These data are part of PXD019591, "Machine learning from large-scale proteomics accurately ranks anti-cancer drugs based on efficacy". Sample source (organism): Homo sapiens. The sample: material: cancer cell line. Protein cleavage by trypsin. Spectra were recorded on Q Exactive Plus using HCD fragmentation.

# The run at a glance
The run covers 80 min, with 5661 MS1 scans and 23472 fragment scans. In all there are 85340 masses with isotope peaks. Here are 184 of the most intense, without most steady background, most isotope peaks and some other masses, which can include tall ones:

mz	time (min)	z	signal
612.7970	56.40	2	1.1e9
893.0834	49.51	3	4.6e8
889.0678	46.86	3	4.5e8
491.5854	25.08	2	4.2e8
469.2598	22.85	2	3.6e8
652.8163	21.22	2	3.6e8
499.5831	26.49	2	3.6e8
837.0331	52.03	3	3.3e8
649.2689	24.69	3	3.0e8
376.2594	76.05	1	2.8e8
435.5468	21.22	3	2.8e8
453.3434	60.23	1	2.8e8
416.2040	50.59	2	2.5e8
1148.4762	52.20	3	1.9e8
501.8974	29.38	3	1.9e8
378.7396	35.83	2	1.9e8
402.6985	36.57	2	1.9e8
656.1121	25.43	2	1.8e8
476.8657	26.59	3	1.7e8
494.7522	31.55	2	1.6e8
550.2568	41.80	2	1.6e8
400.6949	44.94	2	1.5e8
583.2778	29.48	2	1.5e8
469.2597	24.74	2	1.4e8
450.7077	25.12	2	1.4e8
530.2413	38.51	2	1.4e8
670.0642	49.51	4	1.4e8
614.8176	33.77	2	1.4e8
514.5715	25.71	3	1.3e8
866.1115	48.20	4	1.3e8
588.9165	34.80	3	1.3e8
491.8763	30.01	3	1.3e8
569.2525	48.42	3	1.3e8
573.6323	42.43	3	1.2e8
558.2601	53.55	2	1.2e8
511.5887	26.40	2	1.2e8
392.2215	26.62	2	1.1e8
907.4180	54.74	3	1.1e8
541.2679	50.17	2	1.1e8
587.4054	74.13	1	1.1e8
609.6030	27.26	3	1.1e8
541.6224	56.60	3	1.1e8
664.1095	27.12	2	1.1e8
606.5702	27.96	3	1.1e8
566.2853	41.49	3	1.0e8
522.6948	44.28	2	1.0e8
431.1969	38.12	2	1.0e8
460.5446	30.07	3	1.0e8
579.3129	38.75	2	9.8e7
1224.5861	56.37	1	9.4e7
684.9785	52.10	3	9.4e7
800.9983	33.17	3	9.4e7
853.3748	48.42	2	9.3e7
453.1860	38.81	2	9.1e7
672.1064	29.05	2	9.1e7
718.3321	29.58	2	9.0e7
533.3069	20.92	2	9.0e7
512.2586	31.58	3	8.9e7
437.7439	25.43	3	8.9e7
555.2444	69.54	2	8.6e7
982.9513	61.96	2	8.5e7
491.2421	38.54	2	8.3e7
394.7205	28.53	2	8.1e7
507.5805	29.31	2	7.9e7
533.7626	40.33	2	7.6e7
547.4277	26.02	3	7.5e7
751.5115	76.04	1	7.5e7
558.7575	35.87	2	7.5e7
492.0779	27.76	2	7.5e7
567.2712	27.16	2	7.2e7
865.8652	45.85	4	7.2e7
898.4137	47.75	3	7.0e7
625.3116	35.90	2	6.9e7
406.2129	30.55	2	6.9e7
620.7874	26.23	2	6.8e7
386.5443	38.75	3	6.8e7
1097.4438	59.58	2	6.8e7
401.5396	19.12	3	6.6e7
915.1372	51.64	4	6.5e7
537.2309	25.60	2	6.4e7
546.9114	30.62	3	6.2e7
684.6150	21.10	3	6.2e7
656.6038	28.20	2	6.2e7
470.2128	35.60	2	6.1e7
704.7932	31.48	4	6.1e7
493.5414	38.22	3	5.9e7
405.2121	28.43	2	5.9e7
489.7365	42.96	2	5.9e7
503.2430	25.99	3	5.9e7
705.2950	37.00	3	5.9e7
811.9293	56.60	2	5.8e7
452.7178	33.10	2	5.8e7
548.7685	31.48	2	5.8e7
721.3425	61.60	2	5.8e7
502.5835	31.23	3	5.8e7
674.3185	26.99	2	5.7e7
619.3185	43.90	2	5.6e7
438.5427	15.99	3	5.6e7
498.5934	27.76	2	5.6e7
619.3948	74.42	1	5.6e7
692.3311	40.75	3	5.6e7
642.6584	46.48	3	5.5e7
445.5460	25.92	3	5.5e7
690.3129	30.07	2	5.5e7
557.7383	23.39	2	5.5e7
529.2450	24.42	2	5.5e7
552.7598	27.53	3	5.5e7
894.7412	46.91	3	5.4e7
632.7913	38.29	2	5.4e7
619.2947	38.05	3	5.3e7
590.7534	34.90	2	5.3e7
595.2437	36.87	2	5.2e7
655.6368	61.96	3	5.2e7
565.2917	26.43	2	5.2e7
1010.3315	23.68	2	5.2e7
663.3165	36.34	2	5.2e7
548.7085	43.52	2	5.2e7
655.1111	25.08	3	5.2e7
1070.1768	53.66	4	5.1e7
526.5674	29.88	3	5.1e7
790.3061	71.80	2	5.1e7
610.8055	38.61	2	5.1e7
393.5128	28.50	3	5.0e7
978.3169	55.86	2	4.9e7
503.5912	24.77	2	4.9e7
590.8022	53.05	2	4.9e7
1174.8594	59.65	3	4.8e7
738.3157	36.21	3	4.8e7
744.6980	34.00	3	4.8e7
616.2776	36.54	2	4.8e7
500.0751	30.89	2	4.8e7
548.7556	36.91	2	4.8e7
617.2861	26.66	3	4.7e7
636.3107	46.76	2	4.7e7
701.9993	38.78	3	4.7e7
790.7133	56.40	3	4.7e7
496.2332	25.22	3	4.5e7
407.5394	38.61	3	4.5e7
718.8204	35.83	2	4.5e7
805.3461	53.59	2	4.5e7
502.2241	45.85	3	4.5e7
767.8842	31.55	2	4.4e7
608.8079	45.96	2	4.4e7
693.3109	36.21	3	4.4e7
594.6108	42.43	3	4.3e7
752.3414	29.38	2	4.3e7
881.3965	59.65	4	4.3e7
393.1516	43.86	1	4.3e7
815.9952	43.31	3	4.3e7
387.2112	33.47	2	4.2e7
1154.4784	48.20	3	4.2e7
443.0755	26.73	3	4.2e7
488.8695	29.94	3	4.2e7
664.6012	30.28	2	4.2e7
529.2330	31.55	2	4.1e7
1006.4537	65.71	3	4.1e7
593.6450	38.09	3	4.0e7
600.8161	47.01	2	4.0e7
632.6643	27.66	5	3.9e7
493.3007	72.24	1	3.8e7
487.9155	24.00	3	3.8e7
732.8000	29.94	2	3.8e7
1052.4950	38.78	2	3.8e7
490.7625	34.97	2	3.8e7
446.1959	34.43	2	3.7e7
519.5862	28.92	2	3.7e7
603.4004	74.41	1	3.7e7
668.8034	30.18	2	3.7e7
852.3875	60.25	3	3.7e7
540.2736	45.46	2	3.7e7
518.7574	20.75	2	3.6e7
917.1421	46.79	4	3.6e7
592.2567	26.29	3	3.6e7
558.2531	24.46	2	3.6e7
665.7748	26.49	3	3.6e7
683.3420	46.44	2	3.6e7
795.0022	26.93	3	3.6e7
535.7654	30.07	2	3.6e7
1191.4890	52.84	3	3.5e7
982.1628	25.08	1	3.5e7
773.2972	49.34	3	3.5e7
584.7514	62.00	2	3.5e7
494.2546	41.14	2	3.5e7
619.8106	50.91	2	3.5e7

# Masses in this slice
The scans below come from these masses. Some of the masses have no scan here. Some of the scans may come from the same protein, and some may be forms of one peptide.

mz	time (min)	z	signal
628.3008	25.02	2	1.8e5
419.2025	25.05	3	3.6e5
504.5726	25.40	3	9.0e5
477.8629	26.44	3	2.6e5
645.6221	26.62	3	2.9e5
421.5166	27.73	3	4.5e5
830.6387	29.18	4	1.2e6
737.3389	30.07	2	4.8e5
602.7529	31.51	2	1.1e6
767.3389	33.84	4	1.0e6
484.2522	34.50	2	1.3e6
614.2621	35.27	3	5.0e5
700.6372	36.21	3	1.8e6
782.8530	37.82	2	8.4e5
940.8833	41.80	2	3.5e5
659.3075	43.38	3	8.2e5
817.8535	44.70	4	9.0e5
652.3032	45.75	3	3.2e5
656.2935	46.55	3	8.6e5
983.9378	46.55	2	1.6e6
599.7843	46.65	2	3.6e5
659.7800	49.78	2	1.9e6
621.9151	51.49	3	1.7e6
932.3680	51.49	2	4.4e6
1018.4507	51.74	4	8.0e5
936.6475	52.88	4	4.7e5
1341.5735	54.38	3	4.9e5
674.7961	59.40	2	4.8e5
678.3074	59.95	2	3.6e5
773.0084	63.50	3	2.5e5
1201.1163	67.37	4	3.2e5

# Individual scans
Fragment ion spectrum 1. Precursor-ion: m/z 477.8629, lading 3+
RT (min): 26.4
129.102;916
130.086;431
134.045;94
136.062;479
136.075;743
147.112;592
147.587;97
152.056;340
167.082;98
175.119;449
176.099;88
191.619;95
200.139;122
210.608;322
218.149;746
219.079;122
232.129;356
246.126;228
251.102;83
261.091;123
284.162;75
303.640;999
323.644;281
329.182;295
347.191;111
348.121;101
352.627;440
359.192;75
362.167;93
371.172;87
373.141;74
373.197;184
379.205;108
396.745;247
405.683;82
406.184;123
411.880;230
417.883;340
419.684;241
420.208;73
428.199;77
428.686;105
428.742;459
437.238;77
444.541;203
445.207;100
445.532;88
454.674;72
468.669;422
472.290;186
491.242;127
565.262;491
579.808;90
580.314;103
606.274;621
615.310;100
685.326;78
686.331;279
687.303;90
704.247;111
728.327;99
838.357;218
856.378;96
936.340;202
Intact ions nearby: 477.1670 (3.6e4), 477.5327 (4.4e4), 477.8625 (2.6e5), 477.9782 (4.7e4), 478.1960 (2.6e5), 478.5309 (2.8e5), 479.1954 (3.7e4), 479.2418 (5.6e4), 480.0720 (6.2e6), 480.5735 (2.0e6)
Peptide: HRGS[Phospho]ADYSMEAK
Match probability: 0.99
Alternatives: n/a
From: Transducin-like enhancer protein 3 (TLE3, Q04726)
Assigned peaks: 303.64 = b6-H3PO4++; 129.10 = y1-H2O+; 218.15 = y2+; 136.08 = imm. Y; 606.27 = b6-H3PO4+; 147.11 = y1+; 565.26 = y5+; 352.63 = b6++; 130.09 = y1-NH3+; 468.67 = b8-H2O++; 210.61 = b4-H3PO4++; 329.18 = y3-H2O+; 246.13 = b5-H3PO4++; 936.34 = b8-H2O+; 491.24 = b5-H3PO4+; 261.09 = internal-ME; 200.14 = y2-H2O+; 219.08 = internal-SM; 347.19 = y3+; 704.25 = b6+; 428.69 = b8-H3PO4++; 348.12 = internal-SME; 445.21 = parent-H3PO4+++; 728.33 = y6+; 147.59 = b2++; 856.38 = b8-H3PO4+; 176.10 = b3++; 251.10 = internal-YS; 420.21 = b4-H3PO4+

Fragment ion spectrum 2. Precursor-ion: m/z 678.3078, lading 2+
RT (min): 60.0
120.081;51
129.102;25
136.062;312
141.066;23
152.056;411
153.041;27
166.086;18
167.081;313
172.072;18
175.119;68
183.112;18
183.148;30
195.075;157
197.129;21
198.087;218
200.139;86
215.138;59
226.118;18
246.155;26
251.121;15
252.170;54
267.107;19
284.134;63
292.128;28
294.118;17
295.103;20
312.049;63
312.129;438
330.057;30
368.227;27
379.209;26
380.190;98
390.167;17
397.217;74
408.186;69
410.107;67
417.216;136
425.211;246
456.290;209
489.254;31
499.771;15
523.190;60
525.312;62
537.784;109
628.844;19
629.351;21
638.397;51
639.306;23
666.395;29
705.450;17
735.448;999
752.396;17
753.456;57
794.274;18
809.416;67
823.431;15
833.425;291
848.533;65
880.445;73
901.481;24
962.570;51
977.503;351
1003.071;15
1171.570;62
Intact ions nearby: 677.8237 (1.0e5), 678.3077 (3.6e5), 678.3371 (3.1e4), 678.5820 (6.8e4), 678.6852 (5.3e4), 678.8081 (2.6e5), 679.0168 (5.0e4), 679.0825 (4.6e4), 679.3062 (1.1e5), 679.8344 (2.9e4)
Peptide: S[Phospho]AGNIPLS[Phospho]PLAR
Match probability: 0.99
Alternatives: n/a
From: Microtubule-associated serine/threonine-protein kinase 4 (MAST4, O15021)
Assigned peaks: 735.45 = y7-H3PO4+; 312.13 = b4-H3PO4+; 833.43 = y7+; 425.21 = b5-H3PO4+; 198.09 = b3-H3PO4+; 456.29 = y4+; 417.22 = y7++; 175.12 = y1+; 410.11 = b4+; 848.53 = y8-H3PO4+; 525.31 = y5-H3PO4+; 523.19 = b5+; 638.40 = y6-H3PO4+; 962.57 = y9-H3PO4+; 368.23 = y7-H3PO4++; 246.16 = y2+; 141.07 = b2-H3PO4+; 172.07 = internal-GN

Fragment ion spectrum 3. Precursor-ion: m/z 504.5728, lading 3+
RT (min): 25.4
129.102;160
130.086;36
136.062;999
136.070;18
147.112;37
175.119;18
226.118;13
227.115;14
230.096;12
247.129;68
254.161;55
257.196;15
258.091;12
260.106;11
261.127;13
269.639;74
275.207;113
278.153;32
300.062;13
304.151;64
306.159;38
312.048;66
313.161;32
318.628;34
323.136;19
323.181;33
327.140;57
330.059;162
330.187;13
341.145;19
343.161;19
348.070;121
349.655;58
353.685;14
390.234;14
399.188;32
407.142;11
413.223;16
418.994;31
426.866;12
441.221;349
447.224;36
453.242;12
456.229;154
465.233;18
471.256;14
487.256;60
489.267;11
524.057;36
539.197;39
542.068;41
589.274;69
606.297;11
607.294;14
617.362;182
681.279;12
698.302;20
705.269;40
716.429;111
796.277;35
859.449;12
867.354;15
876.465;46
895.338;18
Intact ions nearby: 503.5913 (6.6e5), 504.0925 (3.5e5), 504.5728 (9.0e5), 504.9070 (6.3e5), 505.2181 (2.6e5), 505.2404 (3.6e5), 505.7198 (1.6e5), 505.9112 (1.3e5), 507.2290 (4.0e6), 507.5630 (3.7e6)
Peptide: SRS[Phospho]QPC[Carbamidomethyl]VLNDKK
Match probability: 0.80
Alternatives: S[Phospho]RSQPC[Carbamidomethyl]VLNDKK 0.20
These differ only in where the modification sits.
From: Protein FAM53B (FAM53B, Q14153)
Assigned peaks, taking the likeliest candidate: 441.22 = b4-H3PO4+; 617.36 = y5+; 129.10 = y1-H2O+; 275.21 = y2+; 716.43 = y6+; 269.64 = b5-H3PO4++; 487.26 = y8++; 349.66 = b6-H3PO4++; 876.47 = y7+; 539.20 = b4+; 147.11 = y1+; 130.09 = y1-NH3+; 796.28 = b6+; 318.63 = b5++; 399.19 = b7-H3PO4++; 313.16 = b3-H3PO4+; 698.30 = b6-H3PO4+; 343.16 = internal-LND; 257.20 = y2-H2O+; 390.23 = y3+; 227.12 = b2-NH3+; 471.26 = internal-LNDK

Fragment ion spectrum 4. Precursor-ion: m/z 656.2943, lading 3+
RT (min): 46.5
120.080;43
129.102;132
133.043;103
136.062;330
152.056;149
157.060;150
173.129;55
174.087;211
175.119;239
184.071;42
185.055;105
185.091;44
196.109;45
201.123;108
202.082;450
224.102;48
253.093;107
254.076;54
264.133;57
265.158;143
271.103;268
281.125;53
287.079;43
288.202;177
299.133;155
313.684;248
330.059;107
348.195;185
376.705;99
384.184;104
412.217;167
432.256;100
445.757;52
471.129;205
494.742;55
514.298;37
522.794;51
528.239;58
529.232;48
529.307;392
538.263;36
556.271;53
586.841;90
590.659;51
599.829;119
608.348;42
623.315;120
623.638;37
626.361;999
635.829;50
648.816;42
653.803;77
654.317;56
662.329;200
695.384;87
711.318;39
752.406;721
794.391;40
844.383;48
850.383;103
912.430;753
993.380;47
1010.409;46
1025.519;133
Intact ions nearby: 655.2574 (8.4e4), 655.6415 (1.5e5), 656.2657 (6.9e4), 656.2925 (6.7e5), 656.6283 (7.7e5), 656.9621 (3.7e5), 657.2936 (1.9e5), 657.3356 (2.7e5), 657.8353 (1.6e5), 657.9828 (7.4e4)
Peptide: NSSLGSPSNLC[Carbamidomethyl]GS[Phospho]PPGSIR
Match probability: 0.99
Alternatives: n/a
From: RING finger protein unkempt homolog (UNK, Q9C0B0)
Assigned peaks: 626.36 = y6+; 912.43 = y9-H3PO4+; 752.41 = y8-H3PO4+; 202.08 = b2+; 529.31 = y5+; 271.10 = b3-H2O+; 313.68 = y6++; 175.12 = y1+; 174.09 = a2+; 662.33 = y13-H3PO4++; 348.20 = y7-H3PO4++; 288.20 = y2+; 412.22 = internal-PSNL; 299.13 = internal-PSN; 265.16 = y5++; 1025.52 = y10-H3PO4+; 201.12 = internal-SL; 185.06 = b2-NH3+; 384.18 = b4-H2O+; 850.38 = y8+; 133.04 = imm. C(cam); 432.26 = y4+; 376.71 = y8-H3PO4++; 695.38 = y7-H3PO4+; 528.24 = b6-H2O+; 173.13 = internal-SL-CO; 281.13 = internal-PSN-H2O; 529.23 = b6-NH3+; 844.38 = b9+; 993.38 = y9-NH3+; 1010.41 = y9+; 185.09 = internal-SP; 608.35 = y6-H2O+; 184.07 = b2-H2O+; 711.32 = y13++; 623.64 = parent-H3PO4+++

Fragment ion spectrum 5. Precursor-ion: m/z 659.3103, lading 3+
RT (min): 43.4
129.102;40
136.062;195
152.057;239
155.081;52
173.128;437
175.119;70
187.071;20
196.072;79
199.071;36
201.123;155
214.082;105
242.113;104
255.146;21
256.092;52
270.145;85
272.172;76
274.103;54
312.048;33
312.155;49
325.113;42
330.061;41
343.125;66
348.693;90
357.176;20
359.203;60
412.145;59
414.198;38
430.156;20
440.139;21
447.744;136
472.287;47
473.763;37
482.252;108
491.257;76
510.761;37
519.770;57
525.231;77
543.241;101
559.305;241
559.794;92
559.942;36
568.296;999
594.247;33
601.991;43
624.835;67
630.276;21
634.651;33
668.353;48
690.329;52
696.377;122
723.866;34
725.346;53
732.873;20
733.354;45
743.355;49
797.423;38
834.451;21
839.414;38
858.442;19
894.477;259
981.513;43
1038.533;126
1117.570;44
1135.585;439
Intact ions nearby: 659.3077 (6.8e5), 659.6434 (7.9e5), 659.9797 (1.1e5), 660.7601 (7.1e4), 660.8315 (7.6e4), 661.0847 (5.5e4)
Peptide: SLS[Phospho]SGESLPGSPTHSLSPR
Match probability: 0.70
Alternatives: SLSS[Phospho]GESLPGSPTHSLSPR 0.30
These differ only in where the modification sits.
From: Microtubule-associated serine/threonine-protein kinase 4 (MAST4, O15021)
Assigned peaks, taking the likeliest candidate: 568.30 = y11++; 1135.59 = y11+; 173.13 = a2+; 894.48 = y8+; 201.12 = b2+; 447.74 = y8++; 1038.53 = y10+; 696.38 = y6+; 482.25 = y9-H2O++; 242.11 = internal-PGS; 543.24 = b6-H3PO4+; 348.69 = y6++; 270.15 = b3-H3PO4+; 491.26 = y9++; 272.17 = y2+; 175.12 = y1+; 624.84 = y12++; 359.20 = y3+; 519.77 = y10++; 274.10 = internal-SGE; 256.09 = internal-SGE-H2O; 155.08 = internal-PG; 743.36 = b8-H3PO4+; 668.35 = y13++; 472.29 = y4+; 1117.57 = y11-H2O+; 981.51 = y9+; 839.41 = y17-H3PO4++; 414.20 = b5-H3PO4+; 797.42 = y7+; 510.76 = y10-H2O++; 723.87 = y14-H2O++; 630.28 = b7-H3PO4+; 255.15 = y2-NH3+; 732.87 = y14++; 187.07 = internal-GE; 357.18 = b4-H3PO4+

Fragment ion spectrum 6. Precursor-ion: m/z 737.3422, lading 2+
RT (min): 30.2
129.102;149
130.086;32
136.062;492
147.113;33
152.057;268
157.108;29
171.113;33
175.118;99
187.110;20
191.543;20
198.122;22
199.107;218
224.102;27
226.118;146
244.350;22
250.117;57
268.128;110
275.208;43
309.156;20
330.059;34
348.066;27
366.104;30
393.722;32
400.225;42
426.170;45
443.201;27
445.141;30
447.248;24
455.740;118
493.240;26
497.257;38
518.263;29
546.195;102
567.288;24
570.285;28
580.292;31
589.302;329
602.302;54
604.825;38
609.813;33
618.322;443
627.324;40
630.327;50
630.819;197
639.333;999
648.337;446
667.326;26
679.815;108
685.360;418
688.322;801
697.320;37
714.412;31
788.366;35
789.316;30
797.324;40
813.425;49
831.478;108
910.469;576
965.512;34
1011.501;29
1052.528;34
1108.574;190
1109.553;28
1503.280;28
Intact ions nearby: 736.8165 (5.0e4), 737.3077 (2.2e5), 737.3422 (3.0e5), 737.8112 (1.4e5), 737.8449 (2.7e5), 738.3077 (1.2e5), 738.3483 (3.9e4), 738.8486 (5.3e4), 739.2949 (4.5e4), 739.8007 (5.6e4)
Peptide: TPS[Phospho]PTPQPTSPQR
Match probability: 0.99
Alternatives: n/a
From: Microtubule-associated serine/threonine-protein kinase 4 (MAST4, O15021)
Assigned peaks: 910.47 = y8+; 685.36 = y6+; 589.30 = y11-H3PO4++; 199.11 = b2+; 1108.57 = y10+; 455.74 = y8++; 268.13 = b3-H3PO4+; 546.20 = b5-H2O+; 175.12 = y1+; 813.43 = y7+; 400.23 = y3+; 497.26 = y9-H2O++; 171.11 = a2+; 366.10 = b3+; 445.14 = b4-H2O+; 789.32 = b7+; 157.11 = y1-H2O+

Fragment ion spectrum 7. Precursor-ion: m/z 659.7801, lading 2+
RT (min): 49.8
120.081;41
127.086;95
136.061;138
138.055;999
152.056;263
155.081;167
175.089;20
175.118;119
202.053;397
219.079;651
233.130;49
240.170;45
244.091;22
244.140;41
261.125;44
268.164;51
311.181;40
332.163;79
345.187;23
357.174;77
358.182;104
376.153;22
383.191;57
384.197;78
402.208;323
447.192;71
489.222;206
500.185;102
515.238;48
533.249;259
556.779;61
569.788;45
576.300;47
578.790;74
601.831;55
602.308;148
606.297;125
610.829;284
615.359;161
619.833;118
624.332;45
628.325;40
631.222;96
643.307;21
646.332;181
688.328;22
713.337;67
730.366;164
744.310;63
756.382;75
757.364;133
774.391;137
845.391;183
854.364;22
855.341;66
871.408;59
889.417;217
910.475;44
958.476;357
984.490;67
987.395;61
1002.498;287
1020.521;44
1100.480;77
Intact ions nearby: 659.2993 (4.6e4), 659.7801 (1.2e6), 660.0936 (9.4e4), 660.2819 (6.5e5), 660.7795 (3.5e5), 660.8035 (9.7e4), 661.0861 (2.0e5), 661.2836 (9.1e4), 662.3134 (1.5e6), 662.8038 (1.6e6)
Peptide: AM[Oxidation]LDQLMGTS[Phospho]R
Match probability: 0.95
Alternatives: AM[Oxidation]LDQLMGT[Phospho]SR 0.05
These differ only in where the modification sits.
From: Putative RNA-binding protein Luc7-like 2 (LUC7L2, Q9Y383)
Assigned peaks, taking the likeliest candidate: 219.08 = b2+; 402.21 = y4-H3PO4+; 1002.50 = y9-H3PO4+; 533.25 = y5-H3PO4+; 889.42 = y8-H3PO4+; 646.33 = y6-H3PO4+; 155.08 = b2-CH4SO+; 774.39 = y7-H3PO4+; 175.12 = y1+; 500.19 = y4+; 631.22 = y5+; 332.16 = b3+; 1100.48 = y9+; 357.17 = internal-LDQ; 447.19 = b4+; 855.34 = y7-NH3+; 744.31 = y6+; 987.40 = y8+; 383.19 = b4-CH4SO+; 268.16 = b3-CH4SO+; 624.33 = b6-CH4SO+; 244.14 = y2-H3PO4+; 345.19 = y3-H3PO4+; 376.15 = internal-M[Oxidation]LD; 854.36 = y7-H2O+; 688.33 = b6+

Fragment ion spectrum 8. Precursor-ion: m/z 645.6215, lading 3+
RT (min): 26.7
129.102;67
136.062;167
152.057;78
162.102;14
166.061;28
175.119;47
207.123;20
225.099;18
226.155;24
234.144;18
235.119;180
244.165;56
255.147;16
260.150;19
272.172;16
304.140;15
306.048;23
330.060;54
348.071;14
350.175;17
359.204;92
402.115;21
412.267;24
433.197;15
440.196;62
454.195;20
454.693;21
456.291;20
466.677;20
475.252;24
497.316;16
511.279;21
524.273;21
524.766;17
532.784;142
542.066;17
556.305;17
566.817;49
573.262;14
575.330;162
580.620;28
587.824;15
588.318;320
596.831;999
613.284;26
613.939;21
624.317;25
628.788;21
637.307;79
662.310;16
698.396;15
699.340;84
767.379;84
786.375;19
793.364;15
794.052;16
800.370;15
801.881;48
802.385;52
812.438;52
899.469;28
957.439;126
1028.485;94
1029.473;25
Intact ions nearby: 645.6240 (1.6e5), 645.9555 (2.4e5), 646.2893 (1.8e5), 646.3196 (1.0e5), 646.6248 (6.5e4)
Peptide: PHS[Phospho]PLSAHAGNSPQDSPR
Match probability: 0.99
Alternatives: n/a
From: Microtubule-associated serine/threonine-protein kinase 4 (MAST4, O15021)
Assigned peaks: 235.12 = b2+; 957.44 = y9+; 1028.49 = y10+; 359.20 = y3+; 767.38 = y15++; 699.34 = y6+; 802.39 = y16-H3PO4++ 13C; 801.88 = y16-H3PO4++; 175.12 = y1+; 402.12 = b3+; 454.69 = b8++ 13C; 454.20 = b8++; 207.12 = a2+; 786.38 = y7+; 350.18 = y6++; 662.31 = y13++; 255.15 = y2-NH3+; 272.17 = y2+; 304.14 = b3-H3PO4+

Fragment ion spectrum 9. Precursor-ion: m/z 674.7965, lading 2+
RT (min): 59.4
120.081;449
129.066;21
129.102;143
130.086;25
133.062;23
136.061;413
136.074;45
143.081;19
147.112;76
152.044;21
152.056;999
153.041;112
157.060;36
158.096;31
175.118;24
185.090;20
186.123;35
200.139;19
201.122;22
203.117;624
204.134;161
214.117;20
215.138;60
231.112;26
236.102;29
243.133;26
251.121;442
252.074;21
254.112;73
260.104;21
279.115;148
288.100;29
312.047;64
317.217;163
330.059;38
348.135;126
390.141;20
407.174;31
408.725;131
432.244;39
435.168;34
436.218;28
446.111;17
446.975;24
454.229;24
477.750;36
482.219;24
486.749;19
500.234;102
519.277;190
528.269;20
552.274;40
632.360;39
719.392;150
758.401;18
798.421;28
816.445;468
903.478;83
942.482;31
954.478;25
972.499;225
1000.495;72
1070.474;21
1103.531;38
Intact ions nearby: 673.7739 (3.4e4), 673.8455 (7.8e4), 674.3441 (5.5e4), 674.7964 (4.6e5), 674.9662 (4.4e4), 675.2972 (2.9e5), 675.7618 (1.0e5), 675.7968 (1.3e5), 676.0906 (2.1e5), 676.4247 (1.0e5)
Peptide: FMS[Phospho]SPSLSDLGK
Match probability: 0.99
Alternatives: n/a
From: Proline-rich protein 5 (PRR5, P85299)
Assigned peaks: 816.45 = y8+; 120.08 = imm. F; 251.12 = a2+; 972.50 = y10-H3PO4+; 519.28 = y5+; 317.22 = y3+; 204.13 = y2+; 719.39 = y7+; 279.12 = b2+; 129.10 = y1-H2O+; 408.73 = y8++; 348.14 = b3-H3PO4+; 500.23 = internal-PSLSD; 903.48 = y9+; 147.11 = y1+; 552.27 = y11-H3PO4++; 632.36 = y6+; 432.24 = y4+; 1103.53 = y11-H3PO4+; 186.12 = y2-H2O+; 435.17 = b4-H3PO4+; 130.09 = y1-NH3+; 201.12 = internal-SL; 1070.47 = y10+; 185.09 = internal-SP; 486.75 = y10-H3PO4++; 446.11 = b3+

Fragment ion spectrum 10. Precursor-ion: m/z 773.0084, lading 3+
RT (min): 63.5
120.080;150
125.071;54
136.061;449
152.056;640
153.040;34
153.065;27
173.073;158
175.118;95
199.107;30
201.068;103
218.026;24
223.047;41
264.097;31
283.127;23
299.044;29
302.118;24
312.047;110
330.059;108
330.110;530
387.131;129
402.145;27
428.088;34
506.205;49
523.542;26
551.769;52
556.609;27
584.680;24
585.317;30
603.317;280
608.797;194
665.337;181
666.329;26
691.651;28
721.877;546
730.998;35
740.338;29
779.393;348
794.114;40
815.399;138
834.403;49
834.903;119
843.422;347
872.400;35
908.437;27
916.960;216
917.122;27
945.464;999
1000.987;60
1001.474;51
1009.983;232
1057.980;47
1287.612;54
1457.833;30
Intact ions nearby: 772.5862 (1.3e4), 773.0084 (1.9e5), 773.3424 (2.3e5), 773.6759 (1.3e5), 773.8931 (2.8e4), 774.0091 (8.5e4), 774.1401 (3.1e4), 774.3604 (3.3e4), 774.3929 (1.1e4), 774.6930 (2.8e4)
Peptide: S[Phospho]MEGFQDLLNMRPDQSNVR
Match probability: 0.99
Alternatives: n/a
From: Solute carrier family 12 member 6 (SLC12A6, Q9UHW9)
Assigned peaks: 945.46 = y16++; 721.88 = y12++; 330.11 = b3-H3PO4+; 779.39 = y13++; 843.42 = y14++; 603.32 = y5+; 1009.98 = y17++; 916.96 = y15++; 608.80 = y10++; 665.34 = y11++; 120.08 = imm. F; 815.40 = y7+; 387.13 = b4-H3PO4+; 834.90 = y14-NH3++; 201.07 = b2-H3PO4+; 175.12 = y1+; 1000.99 = y17-H2O++; 551.77 = y9++; 1001.47 = y17-NH3++; 428.09 = b3+; 299.04 = b2+; 740.34 = parent-H3PO4+++; 908.44 = y15-NH3++

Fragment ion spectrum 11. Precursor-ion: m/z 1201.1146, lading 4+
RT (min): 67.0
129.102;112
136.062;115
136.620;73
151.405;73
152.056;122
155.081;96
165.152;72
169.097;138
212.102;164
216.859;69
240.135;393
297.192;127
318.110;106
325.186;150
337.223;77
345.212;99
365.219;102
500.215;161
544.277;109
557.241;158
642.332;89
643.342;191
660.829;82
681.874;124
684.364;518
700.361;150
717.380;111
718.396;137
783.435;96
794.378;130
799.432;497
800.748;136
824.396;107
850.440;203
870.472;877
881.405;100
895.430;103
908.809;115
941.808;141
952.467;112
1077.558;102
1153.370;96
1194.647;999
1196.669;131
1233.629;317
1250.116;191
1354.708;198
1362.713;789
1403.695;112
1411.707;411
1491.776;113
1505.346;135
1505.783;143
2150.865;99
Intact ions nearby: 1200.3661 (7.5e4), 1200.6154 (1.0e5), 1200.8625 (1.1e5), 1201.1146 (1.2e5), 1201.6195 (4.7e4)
Peptide: no reliable match

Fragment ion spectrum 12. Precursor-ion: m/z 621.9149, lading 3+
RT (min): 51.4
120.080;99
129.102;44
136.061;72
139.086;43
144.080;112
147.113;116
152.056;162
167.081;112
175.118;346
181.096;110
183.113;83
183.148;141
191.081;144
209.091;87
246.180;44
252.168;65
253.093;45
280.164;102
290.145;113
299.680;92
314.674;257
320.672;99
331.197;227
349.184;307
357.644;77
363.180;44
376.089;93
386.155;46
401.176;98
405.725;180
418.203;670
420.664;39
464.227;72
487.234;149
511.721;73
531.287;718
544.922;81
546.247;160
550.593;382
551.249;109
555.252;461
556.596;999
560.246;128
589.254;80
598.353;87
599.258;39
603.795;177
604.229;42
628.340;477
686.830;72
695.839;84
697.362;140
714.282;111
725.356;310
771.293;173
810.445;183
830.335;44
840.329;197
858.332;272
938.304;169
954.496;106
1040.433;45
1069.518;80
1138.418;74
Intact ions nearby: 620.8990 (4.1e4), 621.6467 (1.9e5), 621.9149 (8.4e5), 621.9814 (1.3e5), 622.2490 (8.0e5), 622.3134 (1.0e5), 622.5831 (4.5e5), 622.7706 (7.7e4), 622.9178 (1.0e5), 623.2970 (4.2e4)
Peptide: [Gln->pyro-Glu]-QPS[Phospho]PSHDGSLS[Phospho]PLQDR
Match probability: 0.98
Alternatives: n/a
From: Protein phosphatase 1 regulatory subunit 14A (PPP1R14A, Q96A00)
Assigned peaks: 531.29 = y4+; 418.20 = y3+; 628.34 = y5+; 175.12 = y1+; 349.18 = y6-H3PO4++; 858.33 = b9-H3PO4+; 314.67 = y5++; 810.45 = y7-H3PO4+; 405.73 = y7-H3PO4++; 603.80 = y11-H3PO4++; 938.30 = b9-H2O+; 191.08 = b2-H2O+; 697.36 = y6-H3PO4+; 290.15 = y2+; 714.28 = b7-H3PO4+; 181.10 = a2+; 954.50 = y9-H3PO4+; 401.18 = y3-NH3+; 376.09 = b3+; 209.09 = b2+; 695.84 = y13-H3PO4++; 589.25 = parent-H3PO4+++; 1069.52 = y10-H3PO4+; 357.64 = b7-H3PO4++; 1138.42 = b11-H3PO4+; 386.16 = b8-H3PO4++; 253.09 = internal-HD; 599.26 = b6-H3PO4+

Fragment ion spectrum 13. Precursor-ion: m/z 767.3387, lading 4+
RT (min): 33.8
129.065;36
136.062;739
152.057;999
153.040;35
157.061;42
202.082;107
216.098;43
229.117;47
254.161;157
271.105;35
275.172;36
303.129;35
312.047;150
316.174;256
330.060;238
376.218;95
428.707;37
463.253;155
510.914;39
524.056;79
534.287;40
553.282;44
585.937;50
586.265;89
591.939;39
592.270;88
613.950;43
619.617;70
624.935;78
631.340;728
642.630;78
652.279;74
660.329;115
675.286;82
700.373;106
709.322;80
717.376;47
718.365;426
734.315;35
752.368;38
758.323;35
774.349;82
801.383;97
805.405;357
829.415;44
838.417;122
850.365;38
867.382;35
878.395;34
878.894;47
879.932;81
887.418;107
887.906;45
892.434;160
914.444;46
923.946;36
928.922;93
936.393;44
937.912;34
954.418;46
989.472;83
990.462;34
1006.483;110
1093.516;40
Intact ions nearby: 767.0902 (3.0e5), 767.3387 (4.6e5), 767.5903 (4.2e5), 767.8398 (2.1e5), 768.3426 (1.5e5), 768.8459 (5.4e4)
Peptide: RPT[Phospho]PTFHS[Phospho]SRTSLAGDTSNSSSPASTGAK selected as M+1
Match probability: 0.15
Alternatives: RPTPTFHS[Phospho]S[Phospho]RTSLAGDTSNSSSPASTGAK selected as M+1 0.15; RPT[Phospho]PTFHSS[Phospho]RTSLAGDTSNSSSPASTGAK selected as M+1 0.10; RPT[Phospho]PTFHSSRTS[Phospho]LAGDTSNSSSPASTGAK selected as M+1 0.10
These differ only in where the modification sits.
From: Microtubule-actin cross-linking factor 1, isoforms 6/7 (MACF1, O94854), if the peptide is right
Assigned peaks, taking the likeliest candidate: 631.34 = y7+; 718.37 = y8+; 805.41 = y9+; 316.17 = y7++; 892.43 = y10+; 254.16 = b2+; 463.25 = y5+; 1006.48 = y11+; 202.08 = internal-SN; 887.42 = b16-H3PO4++; 700.37 = y8-H2O+; 801.38 = b14-H3PO4++; 376.22 = y4+; 586.27 = b15+++; 989.47 = y11-NH3+; 675.29 = y15-NH3++; 709.32 = b12-H3PO4++; 878.89 = b15++; 936.39 = b16++; 534.29 = y6+; 1093.52 = y12+; 850.37 = b14++; 275.17 = y3+; 129.07 = internal-AG; 303.13 = internal-TSN; 758.32 = b12++

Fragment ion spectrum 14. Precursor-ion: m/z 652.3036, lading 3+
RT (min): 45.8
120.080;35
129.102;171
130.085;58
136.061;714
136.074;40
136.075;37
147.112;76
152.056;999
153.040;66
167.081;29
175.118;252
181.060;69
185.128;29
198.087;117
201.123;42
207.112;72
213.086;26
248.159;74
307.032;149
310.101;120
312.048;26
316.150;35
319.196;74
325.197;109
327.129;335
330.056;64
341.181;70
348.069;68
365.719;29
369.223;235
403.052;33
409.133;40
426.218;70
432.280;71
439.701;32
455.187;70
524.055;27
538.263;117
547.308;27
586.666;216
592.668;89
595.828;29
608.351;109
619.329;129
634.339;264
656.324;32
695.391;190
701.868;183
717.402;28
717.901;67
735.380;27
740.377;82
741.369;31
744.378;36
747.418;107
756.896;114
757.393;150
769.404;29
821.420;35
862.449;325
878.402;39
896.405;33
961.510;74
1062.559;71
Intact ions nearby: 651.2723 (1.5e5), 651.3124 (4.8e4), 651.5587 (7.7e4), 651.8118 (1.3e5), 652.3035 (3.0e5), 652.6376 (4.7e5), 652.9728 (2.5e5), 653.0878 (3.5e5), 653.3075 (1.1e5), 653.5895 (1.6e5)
Peptide: S[Phospho]QEQPDKTVDISDLATK
Match probability: 0.99
Alternatives: n/a
From: Histone-lysine N-methyltransferase SETD2 (SETD2, Q9BYW2)
Assigned peaks: 327.13 = b3-H3PO4+; 862.45 = y8+; 634.34 = y6+; 701.87 = y13++; 129.10 = y1-H2O+; 757.39 = y14-NH3++; 198.09 = b2-H3PO4+; 756.90 = y14-H2O++; 747.42 = y7+; 147.11 = y1+; 961.51 = y9+; 319.20 = y3+; 248.16 = y2+; 1062.56 = y10+; 432.28 = y4+; 341.18 = internal-PDK; 455.19 = b4-H3PO4+; 130.09 = y1-NH3+; 821.42 = y15-H2O++; 316.15 = internal-TVD; 896.41 = b8-H3PO4+; 656.32 = internal-PDKTVD; 595.83 = y11++; 547.31 = y5+

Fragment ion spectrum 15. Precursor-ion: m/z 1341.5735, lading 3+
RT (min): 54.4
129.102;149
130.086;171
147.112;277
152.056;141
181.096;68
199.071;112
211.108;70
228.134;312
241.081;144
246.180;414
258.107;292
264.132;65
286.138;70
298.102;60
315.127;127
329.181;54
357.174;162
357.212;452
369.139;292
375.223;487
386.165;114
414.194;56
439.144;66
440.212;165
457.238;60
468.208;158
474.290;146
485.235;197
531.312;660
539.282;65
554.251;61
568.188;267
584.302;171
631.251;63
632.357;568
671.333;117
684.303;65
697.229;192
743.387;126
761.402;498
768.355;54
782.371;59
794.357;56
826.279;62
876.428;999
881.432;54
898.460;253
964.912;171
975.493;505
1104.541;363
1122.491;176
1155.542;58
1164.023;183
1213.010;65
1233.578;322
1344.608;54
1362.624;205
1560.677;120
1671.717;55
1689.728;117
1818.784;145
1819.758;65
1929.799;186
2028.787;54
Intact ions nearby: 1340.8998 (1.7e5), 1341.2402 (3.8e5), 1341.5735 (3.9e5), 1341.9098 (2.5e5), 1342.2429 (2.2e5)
Peptide: VQGEAVSNIQENTQT[Phospho]PTVQEES[Phospho]EEEEVDETGVEVK selected as M+2
Match probability: 0.85
Alternatives: VQGEAVSNIQENTQT[Phospho]PT[Phospho]VQEESEEEEVDETGVEVK selected as M+2 0.05
These differ only in where the modification sits.
From: Nascent polypeptide-associated complex subunit alpha (NACA, Q13765)
Assigned peaks, taking the likeliest candidate: 876.43 = y8+; 531.31 = y5+; 632.36 = y6+; 975.49 = y9+; 761.40 = y7+; 375.22 = y3+; 357.21 = y3-H2O+; 246.18 = y2+; 1104.54 = y10+; 1233.58 = y11+; 228.13 = b2+; 258.11 = internal-QE; 147.11 = y1+; 898.46 = b9+; 1362.62 = y12+; 485.24 = b5+; 1122.49 = y20-H3PO4++; 584.30 = b6+; 130.09 = y1-NH3+; 357.17 = internal-VQE; 468.21 = b5-NH3+; 129.10 = y1-H2O+; 474.29 = y4+; 1818.78 = y16-H3PO4+; 315.13 = internal-QGE; 743.39 = y7-H2O+; 1560.68 = y14-H3PO4+; 1689.73 = y15-H3PO4+; 671.33 = b7+; 386.17 = internal-QGEA; 211.11 = b2-NH3+; 286.14 = internal-GVE; 1213.01 = y21-H3PO4++; 457.24 = a5+; 414.19 = b4+; 881.43 = b9-NH3+; 1344.61 = y12-H2O+; 329.18 = internal-TVQ; 768.36 = b8-NH3+

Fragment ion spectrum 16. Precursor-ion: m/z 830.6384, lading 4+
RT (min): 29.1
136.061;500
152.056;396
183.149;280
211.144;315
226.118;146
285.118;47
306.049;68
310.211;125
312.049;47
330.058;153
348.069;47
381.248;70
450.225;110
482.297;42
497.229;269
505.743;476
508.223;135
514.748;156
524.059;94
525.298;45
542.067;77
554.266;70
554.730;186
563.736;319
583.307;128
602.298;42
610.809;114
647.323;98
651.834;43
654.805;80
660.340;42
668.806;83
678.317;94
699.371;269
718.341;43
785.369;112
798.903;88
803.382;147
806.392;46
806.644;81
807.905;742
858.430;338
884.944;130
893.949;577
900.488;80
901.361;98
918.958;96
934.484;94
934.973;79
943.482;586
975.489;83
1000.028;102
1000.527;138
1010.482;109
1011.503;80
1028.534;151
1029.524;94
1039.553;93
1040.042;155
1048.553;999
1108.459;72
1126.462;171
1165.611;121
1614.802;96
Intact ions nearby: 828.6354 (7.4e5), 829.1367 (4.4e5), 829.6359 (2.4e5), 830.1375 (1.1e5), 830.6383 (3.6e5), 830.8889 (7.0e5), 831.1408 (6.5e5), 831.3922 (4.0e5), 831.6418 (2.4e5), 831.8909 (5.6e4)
Peptide: GSAS[Phospho]PHKSS[Phospho]PQPLVATPSQHHQQQQQQIK
Match probability: 0.60
Alternatives: GSAS[Phospho]PHKS[Phospho]SPQPLVATPSQHHQQQQQQIK 0.15; GS[Phospho]ASPHKSS[Phospho]PQPLVATPSQHHQQQQQQIK 0.10
These differ only in where the modification sits.
From: CXXC-type zinc finger protein 1 (CXXC1, Q9P0U4)
Assigned peaks, taking the likeliest candidate: 1048.55 = y18++; 807.91 = y13++; 943.48 = y16++; 893.95 = y15++; 858.43 = y14++; 563.74 = b11-H3PO4++; 211.14 = internal-PL; 183.15 = internal-PL-CO; 699.37 = y18+++; 1126.46 = b11-H3PO4+; 1040.04 = y18-NH3++; 1028.53 = y8+; 226.12 = internal-PQ; 1000.53 = y17++ 13C; 884.94 = y15-H2O++; 583.31 = y9++; 310.21 = internal-PLV; 1165.61 = y9+; 1000.03 = y17++; 901.36 = b9-H3PO4+; 647.32 = b7-H3PO4+; 1614.80 = y13+; 934.48 = y16-H2O++; 1039.55 = y18-H2O++; 798.90 = y13-H2O++; 668.81 = b13-H3PO4++; 900.49 = y7+; 934.97 = y16-NH3++; 381.25 = internal-PLVA; 285.12 = b4-H3PO4+; 651.83 = y10++; 718.34 = b14-H3PO4++; 482.30 = internal-PLVAT

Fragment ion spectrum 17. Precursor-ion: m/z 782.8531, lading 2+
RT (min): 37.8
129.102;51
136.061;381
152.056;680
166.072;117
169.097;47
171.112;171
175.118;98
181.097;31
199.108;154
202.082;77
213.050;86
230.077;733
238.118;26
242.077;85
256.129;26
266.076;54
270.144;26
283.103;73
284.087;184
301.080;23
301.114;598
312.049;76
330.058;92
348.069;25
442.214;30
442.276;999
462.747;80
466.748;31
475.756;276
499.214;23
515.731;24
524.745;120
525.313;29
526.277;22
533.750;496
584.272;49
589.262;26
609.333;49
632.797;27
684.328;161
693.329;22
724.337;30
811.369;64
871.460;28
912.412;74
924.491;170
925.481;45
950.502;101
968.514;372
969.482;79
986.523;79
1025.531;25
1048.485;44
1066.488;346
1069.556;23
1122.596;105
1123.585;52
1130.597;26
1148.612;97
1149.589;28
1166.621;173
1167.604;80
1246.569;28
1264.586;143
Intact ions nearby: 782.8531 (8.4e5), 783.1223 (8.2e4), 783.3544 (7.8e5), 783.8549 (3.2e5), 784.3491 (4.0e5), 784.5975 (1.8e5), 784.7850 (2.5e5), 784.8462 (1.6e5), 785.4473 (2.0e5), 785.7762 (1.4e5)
Peptide: NDAPTPGTSTT[Phospho]PGLR
Match probability: 0.90
Alternatives: NDAPTPGTST[Phospho]TPGLR 0.05
These differ only in where the modification sits.
From: Transducin-like enhancer protein 3 (TLE3, Q04726)
Assigned peaks, taking the likeliest candidate: 442.28 = y4+; 230.08 = b2+; 301.11 = b3+; 533.75 = y10++; 968.51 = y10-H3PO4+; 1066.49 = y10+; 284.09 = b3-NH3+; 1166.62 = y12-H3PO4+; 171.11 = internal-GL; 199.11 = internal-PT; 1264.59 = y12+; 524.75 = y10-H2O++; 175.12 = y1+; 213.05 = b2-NH3+; 202.08 = a2+; 912.41 = y8+; 283.10 = b3-H2O+; 811.37 = y7+; 584.27 = y11++; 169.10 = internal-AP; 1048.49 = y10-H2O+; 181.10 = internal-PT-H2O; 724.34 = y6+; 525.31 = y5-H3PO4+; 1246.57 = y12-H2O+; 871.46 = y9-H3PO4+; 632.80 = y12++; 270.14 = internal-APT; 256.13 = internal-TPG; 238.12 = internal-TPG-H2O; 499.21 = b5+; 1069.56 = y11-H3PO4+

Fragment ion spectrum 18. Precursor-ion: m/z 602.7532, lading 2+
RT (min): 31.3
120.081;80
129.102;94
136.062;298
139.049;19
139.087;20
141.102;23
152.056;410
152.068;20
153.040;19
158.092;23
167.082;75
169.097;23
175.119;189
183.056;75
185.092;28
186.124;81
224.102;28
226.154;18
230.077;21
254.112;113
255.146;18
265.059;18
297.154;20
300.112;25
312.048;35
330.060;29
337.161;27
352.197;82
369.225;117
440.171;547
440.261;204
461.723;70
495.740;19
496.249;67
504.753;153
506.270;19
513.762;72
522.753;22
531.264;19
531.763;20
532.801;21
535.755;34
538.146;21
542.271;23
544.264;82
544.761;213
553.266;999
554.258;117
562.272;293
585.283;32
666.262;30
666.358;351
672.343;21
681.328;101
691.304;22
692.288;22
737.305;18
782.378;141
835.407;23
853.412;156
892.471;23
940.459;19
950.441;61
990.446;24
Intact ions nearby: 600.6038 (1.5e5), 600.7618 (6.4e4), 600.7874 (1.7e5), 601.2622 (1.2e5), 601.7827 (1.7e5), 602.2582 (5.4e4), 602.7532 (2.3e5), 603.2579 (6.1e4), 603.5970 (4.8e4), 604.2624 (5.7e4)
Peptide: S[Phospho]PSATGQSSFR
Match probability: 0.85
Alternatives: S[Phospho]PSATQGSSFR 0.10; SPS[Phospho]ATGQSSFR 0.05
From: Microtubule-associated serine/threonine-protein kinase 4 (MAST4, O15021)
Assigned peaks, taking the likeliest candidate: 175.12 = y1+; 853.41 = y8+; 782.38 = y7+; 254.11 = b3-H3PO4+; 681.33 = y6+; 120.08 = imm. F; 167.08 = b2-H3PO4+; 461.72 = y9-H2O++; 496.25 = y4+; 835.41 = y8-H2O+; 158.09 = y1-NH3+; 940.46 = y9+; 265.06 = b2+

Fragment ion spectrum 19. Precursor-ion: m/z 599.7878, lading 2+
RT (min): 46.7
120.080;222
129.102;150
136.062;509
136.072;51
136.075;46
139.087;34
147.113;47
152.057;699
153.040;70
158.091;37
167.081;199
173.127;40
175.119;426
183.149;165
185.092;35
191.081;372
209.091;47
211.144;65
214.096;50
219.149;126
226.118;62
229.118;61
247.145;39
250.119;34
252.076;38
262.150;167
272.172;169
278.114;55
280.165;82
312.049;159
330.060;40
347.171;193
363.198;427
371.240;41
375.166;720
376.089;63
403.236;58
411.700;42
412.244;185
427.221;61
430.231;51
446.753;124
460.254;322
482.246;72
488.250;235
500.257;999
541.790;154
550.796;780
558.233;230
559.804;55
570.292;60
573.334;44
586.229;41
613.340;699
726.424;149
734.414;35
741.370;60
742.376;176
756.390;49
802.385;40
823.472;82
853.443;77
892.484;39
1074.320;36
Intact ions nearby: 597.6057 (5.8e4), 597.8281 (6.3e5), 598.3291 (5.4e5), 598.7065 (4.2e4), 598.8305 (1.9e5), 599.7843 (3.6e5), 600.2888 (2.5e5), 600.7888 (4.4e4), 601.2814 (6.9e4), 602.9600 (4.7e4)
Peptide: [Gln->pyro-Glu]-QPS[Phospho]PLLHTSR
Match probability: 0.90
Alternatives: n/a
From: Microtubule-associated serine/threonine-protein kinase 4 (MAST4, O15021)
Assigned peaks: 500.26 = y4+; 550.80 = parent-H3PO4++; 375.17 = b4-H3PO4+; 613.34 = y5+; 363.20 = y3+; 175.12 = y1+; 191.08 = b2-H2O+; 488.25 = b5-H3PO4+; 558.23 = a5+; 412.24 = y7++; 262.15 = y2+; 183.15 = internal-PL-CO; 726.42 = y6+; 446.75 = y8-H3PO4++; 823.47 = y7+; 482.25 = y4-H2O+; 211.14 = internal-PL; 376.09 = b3+; 403.24 = y7-H2O++; 278.11 = b3-H3PO4+; 209.09 = b2+; 586.23 = b5+; 158.09 = y1-NH3+

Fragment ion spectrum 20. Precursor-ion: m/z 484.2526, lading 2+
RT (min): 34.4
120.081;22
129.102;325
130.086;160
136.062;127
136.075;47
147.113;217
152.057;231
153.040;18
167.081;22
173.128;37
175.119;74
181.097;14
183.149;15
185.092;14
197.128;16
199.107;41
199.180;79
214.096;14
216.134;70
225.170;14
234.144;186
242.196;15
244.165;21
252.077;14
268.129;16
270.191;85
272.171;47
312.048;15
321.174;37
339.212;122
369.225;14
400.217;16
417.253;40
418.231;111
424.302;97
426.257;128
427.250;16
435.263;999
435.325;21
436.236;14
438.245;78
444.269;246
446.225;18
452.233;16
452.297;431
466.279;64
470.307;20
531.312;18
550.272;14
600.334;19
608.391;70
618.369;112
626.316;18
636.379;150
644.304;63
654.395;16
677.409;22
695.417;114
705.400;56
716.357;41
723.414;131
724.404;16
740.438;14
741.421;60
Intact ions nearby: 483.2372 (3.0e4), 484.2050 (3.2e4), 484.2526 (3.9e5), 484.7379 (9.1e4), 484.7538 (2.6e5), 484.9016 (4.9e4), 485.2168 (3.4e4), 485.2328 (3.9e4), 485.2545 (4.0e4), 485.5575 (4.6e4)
Peptide: RLS[Phospho]LPSSK
Match probability: 0.99
Alternatives: n/a
From: Holliday junction recognition protein (HJURP, Q8NCD3)
Assigned peaks: 435.26 = parent-H3PO4++; 452.30 = b4-H3PO4+; 129.10 = y1-H2O+; 147.11 = y1+; 234.14 = y2+; 130.09 = y1-NH3+; 636.38 = b6-H3PO4+; 723.41 = b7-H3PO4+; 339.21 = b3-H3PO4+; 418.23 = y4+; 270.19 = b2+; 216.13 = y2-H2O+; 716.36 = b6-H2O+; 321.17 = y3+; 167.08 = internal-PS-H2O; 600.33 = y6-H3PO4+; 531.31 = y5+; 400.22 = y4-H2O+; 242.20 = a2+; 550.27 = b4+; 185.09 = internal-PS

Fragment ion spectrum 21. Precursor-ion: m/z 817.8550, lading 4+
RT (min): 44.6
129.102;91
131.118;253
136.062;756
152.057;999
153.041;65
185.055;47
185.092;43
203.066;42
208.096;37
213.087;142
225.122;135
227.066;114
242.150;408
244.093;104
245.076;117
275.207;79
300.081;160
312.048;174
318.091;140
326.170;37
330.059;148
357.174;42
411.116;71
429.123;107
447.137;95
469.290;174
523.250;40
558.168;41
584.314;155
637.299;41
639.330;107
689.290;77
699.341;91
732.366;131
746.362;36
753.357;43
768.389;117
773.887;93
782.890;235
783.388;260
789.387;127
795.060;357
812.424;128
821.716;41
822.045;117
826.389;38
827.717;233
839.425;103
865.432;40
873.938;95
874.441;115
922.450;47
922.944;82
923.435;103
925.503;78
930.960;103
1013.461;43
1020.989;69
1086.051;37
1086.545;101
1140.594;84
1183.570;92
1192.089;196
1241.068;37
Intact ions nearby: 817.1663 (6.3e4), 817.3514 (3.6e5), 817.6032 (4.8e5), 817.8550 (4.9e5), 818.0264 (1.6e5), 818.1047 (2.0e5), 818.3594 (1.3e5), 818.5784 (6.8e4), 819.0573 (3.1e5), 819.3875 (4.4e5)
Peptide: IQDSDEPDLS[Phospho]QNS[Phospho]ITGEHSQLLDDGHKK selected as M+2
Match probability: 0.80
Alternatives: IQDS[Phospho]DEPDLSQNS[Phospho]ITGEHSQLLDDGHKK selected as M+2 0.15
These differ only in where the modification sits.
From: a variant or close relative of Solute carrier family 12 member 6 (SLC12A6, Q9UHW9)
Assigned peaks, taking the likeliest candidate: 242.15 = b2+; 783.39 = y14++ 13C; 782.89 = y14++; 469.29 = y4+; 300.08 = internal-DSD-H2O; 584.31 = y5+; 318.09 = internal-DSD; 225.12 = b2-NH3+; 732.37 = y13++; 812.42 = y7+; 874.44 = y16-H3PO4++ 13C; 639.33 = y11++; 839.43 = y15++; 930.96 = y17-H3PO4++; 447.14 = internal-DSDE; 873.94 = y16-H3PO4++; 773.89 = y14-H2O++; 129.10 = y1-H2O+; 699.34 = y6+; 1140.59 = y10+; 922.94 = y16++; 275.21 = y2+; 925.50 = y8+; 1013.46 = b9+; 357.17 = b3+; 1241.07 = y22-H3PO4++; 326.17 = internal-PDL

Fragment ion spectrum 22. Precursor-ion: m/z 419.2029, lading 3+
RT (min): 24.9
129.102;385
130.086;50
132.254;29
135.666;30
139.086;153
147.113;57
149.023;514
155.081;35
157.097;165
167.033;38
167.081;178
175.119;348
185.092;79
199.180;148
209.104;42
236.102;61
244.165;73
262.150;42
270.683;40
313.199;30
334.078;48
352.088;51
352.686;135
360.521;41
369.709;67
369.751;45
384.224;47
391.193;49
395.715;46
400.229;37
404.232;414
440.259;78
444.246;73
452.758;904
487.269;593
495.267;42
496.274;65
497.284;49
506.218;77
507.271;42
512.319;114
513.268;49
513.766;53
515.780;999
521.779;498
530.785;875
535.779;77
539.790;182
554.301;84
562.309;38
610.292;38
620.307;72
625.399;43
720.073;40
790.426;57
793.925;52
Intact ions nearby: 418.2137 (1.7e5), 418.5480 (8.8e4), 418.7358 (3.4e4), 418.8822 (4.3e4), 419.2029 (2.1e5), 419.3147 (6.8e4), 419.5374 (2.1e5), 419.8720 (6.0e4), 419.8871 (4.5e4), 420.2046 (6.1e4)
Peptide: PSS[Phospho]PPRGPGPAR
Match probability: 0.95
Alternatives: n/a
From: Probable fibrosin-1 (FBRS, Q9HAH7)
Assigned peaks: 452.76 = y9++; 530.79 = y11-H3PO4++; 487.27 = y10-H3PO4++; 404.23 = y8++; 175.12 = y1+; 167.08 = b2-H2O+; 157.10 = a2+; 554.30 = y6+; 185.09 = b2+; 444.25 = y9-NH3++; 790.43 = y8-NH3+; 352.09 = b3+; 497.28 = y5+; 334.08 = b3-H2O+; 395.72 = y8-NH3++; 562.31 = internal-PPRGPG; 400.23 = y4+; 155.08 = internal-GP

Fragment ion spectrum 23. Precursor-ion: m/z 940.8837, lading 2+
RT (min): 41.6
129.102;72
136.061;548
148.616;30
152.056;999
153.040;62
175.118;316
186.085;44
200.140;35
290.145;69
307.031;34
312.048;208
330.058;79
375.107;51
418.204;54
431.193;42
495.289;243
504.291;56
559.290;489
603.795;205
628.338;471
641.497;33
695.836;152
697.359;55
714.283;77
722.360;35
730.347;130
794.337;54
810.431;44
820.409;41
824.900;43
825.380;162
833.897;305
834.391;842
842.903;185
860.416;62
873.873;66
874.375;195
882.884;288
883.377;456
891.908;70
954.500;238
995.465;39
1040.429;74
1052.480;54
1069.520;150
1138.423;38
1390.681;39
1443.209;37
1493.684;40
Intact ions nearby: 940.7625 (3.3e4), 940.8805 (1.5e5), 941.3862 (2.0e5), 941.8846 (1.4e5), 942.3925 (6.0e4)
Against scan 12, the neutral mass is about 17.03 Da heavier. Shared peaks include scan 12's y1+, y2+, y3+ and y5+.
Peptide: QPS[Phospho]PSHDGSLS[Phospho]PLQDR
Match probability: 0.99
Alternatives: n/a
From: Protein phosphatase 1 regulatory subunit 14A (PPP1R14A, Q96A00)
Assigned peaks: 628.34 = y5+; 175.12 = y1+; 954.50 = y9-H3PO4+; 603.80 = y11-H3PO4++; 695.84 = y13-H3PO4++; 1069.52 = y10-H3PO4+; 290.15 = y2+; 697.36 = y6-H3PO4+; 418.20 = y3+; 1052.48 = y9+; 375.11 = b3-H2O+

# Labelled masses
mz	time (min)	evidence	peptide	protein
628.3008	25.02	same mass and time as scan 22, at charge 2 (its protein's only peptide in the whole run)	PSS[Phospho]PPRGPGPAR	FBRS (rests on one peptide)
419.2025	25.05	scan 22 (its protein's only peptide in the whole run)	PSS[Phospho]PPRGPGPAR	FBRS (rests on one peptide)
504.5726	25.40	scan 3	SRS[Phospho]QPC[Carbamidomethyl]VLNDKK (site uncertain)	FAM53B
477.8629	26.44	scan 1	HRGS[Phospho]ADYSMEAK	TLE3
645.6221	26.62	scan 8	PHS[Phospho]PLSAHAGNSPQDSPR	MAST4
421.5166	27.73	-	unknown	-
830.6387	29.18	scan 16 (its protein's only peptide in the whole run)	GSAS[Phospho]PHKSS[Phospho]PQPLVATPSQHHQQQQQQIK (site uncertain)	CXXC1 (rests on one peptide)
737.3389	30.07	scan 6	TPS[Phospho]PTPQPTSPQR	MAST4
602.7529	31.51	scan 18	S[Phospho]PSATGQSSFR (site uncertain)	MAST4
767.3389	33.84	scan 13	RPT[Phospho]PTFHS[Phospho]SRTSLAGDTSNSSSPASTGAK selected as M+1 (only a guess)	MACF1, if the peptide is right
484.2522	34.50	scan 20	RLS[Phospho]LPSSK	HJURP
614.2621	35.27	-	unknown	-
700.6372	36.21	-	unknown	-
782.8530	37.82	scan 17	NDAPTPGTSTT[Phospho]PGLR (site uncertain)	TLE3
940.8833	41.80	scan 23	QPS[Phospho]PSHDGSLS[Phospho]PLQDR	PPP1R14A
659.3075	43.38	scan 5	SLS[Phospho]SGESLPGSPTHSLSPR (site uncertain)	MAST4
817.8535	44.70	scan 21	IQDSDEPDLS[Phospho]QNS[Phospho]ITGEHSQLLDDGHKK selected as M+2 (site uncertain)	a variant or close relative of SLC12A6
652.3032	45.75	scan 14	S[Phospho]QEQPDKTVDISDLATK	SETD2
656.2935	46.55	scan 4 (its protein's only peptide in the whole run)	NSSLGSPSNLC[Carbamidomethyl]GS[Phospho]PPGSIR	UNK (rests on one peptide)
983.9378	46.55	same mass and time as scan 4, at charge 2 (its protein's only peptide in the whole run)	NSSLGSPSNLC[Carbamidomethyl]GS[Phospho]PPGSIR	UNK (rests on one peptide)
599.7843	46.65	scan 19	[Gln->pyro-Glu]-QPS[Phospho]PLLHTSR	MAST4
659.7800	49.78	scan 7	AM[Oxidation]LDQLMGTS[Phospho]R (site uncertain)	LUC7L2
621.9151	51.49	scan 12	[Gln->pyro-Glu]-QPS[Phospho]PSHDGSLS[Phospho]PLQDR	PPP1R14A
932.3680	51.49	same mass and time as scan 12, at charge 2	[Gln->pyro-Glu]-QPS[Phospho]PSHDGSLS[Phospho]PLQDR	PPP1R14A
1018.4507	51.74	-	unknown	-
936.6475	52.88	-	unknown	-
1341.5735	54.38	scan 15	VQGEAVSNIQENTQT[Phospho]PTVQEES[Phospho]EEEEVDETGVEVK selected as M+2 (site uncertain)	NACA
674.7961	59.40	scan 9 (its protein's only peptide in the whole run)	FMS[Phospho]SPSLSDLGK	PRR5 (rests on one peptide)
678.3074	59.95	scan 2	S[Phospho]AGNIPLS[Phospho]PLAR	MAST4
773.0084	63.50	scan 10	S[Phospho]MEGFQDLLNMRPDQSNVR	SLC12A6
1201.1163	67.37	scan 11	unknown	-

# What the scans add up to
- Scans 1 and 17: 2 peptides of Transducin-like enhancer protein 3 (TLE3, Q04726). These scans cover residues 214-225 and 324-338 of its 772 residues.
- Scans 2, 5, 6, 8, 18 and 19: 6 peptides of Microtubule-associated serine/threonine-protein kinase 4 (MAST4, O15021). These scans cover residues 246-263, 1273-1282, 1290-1308, 1370-1394 and 2440-2450 of its 2623 residues.
- Scans 10 and 21: 2 peptides of Solute carrier family 12 member 6 (SLC12A6, Q9UHW9) or of its close relatives.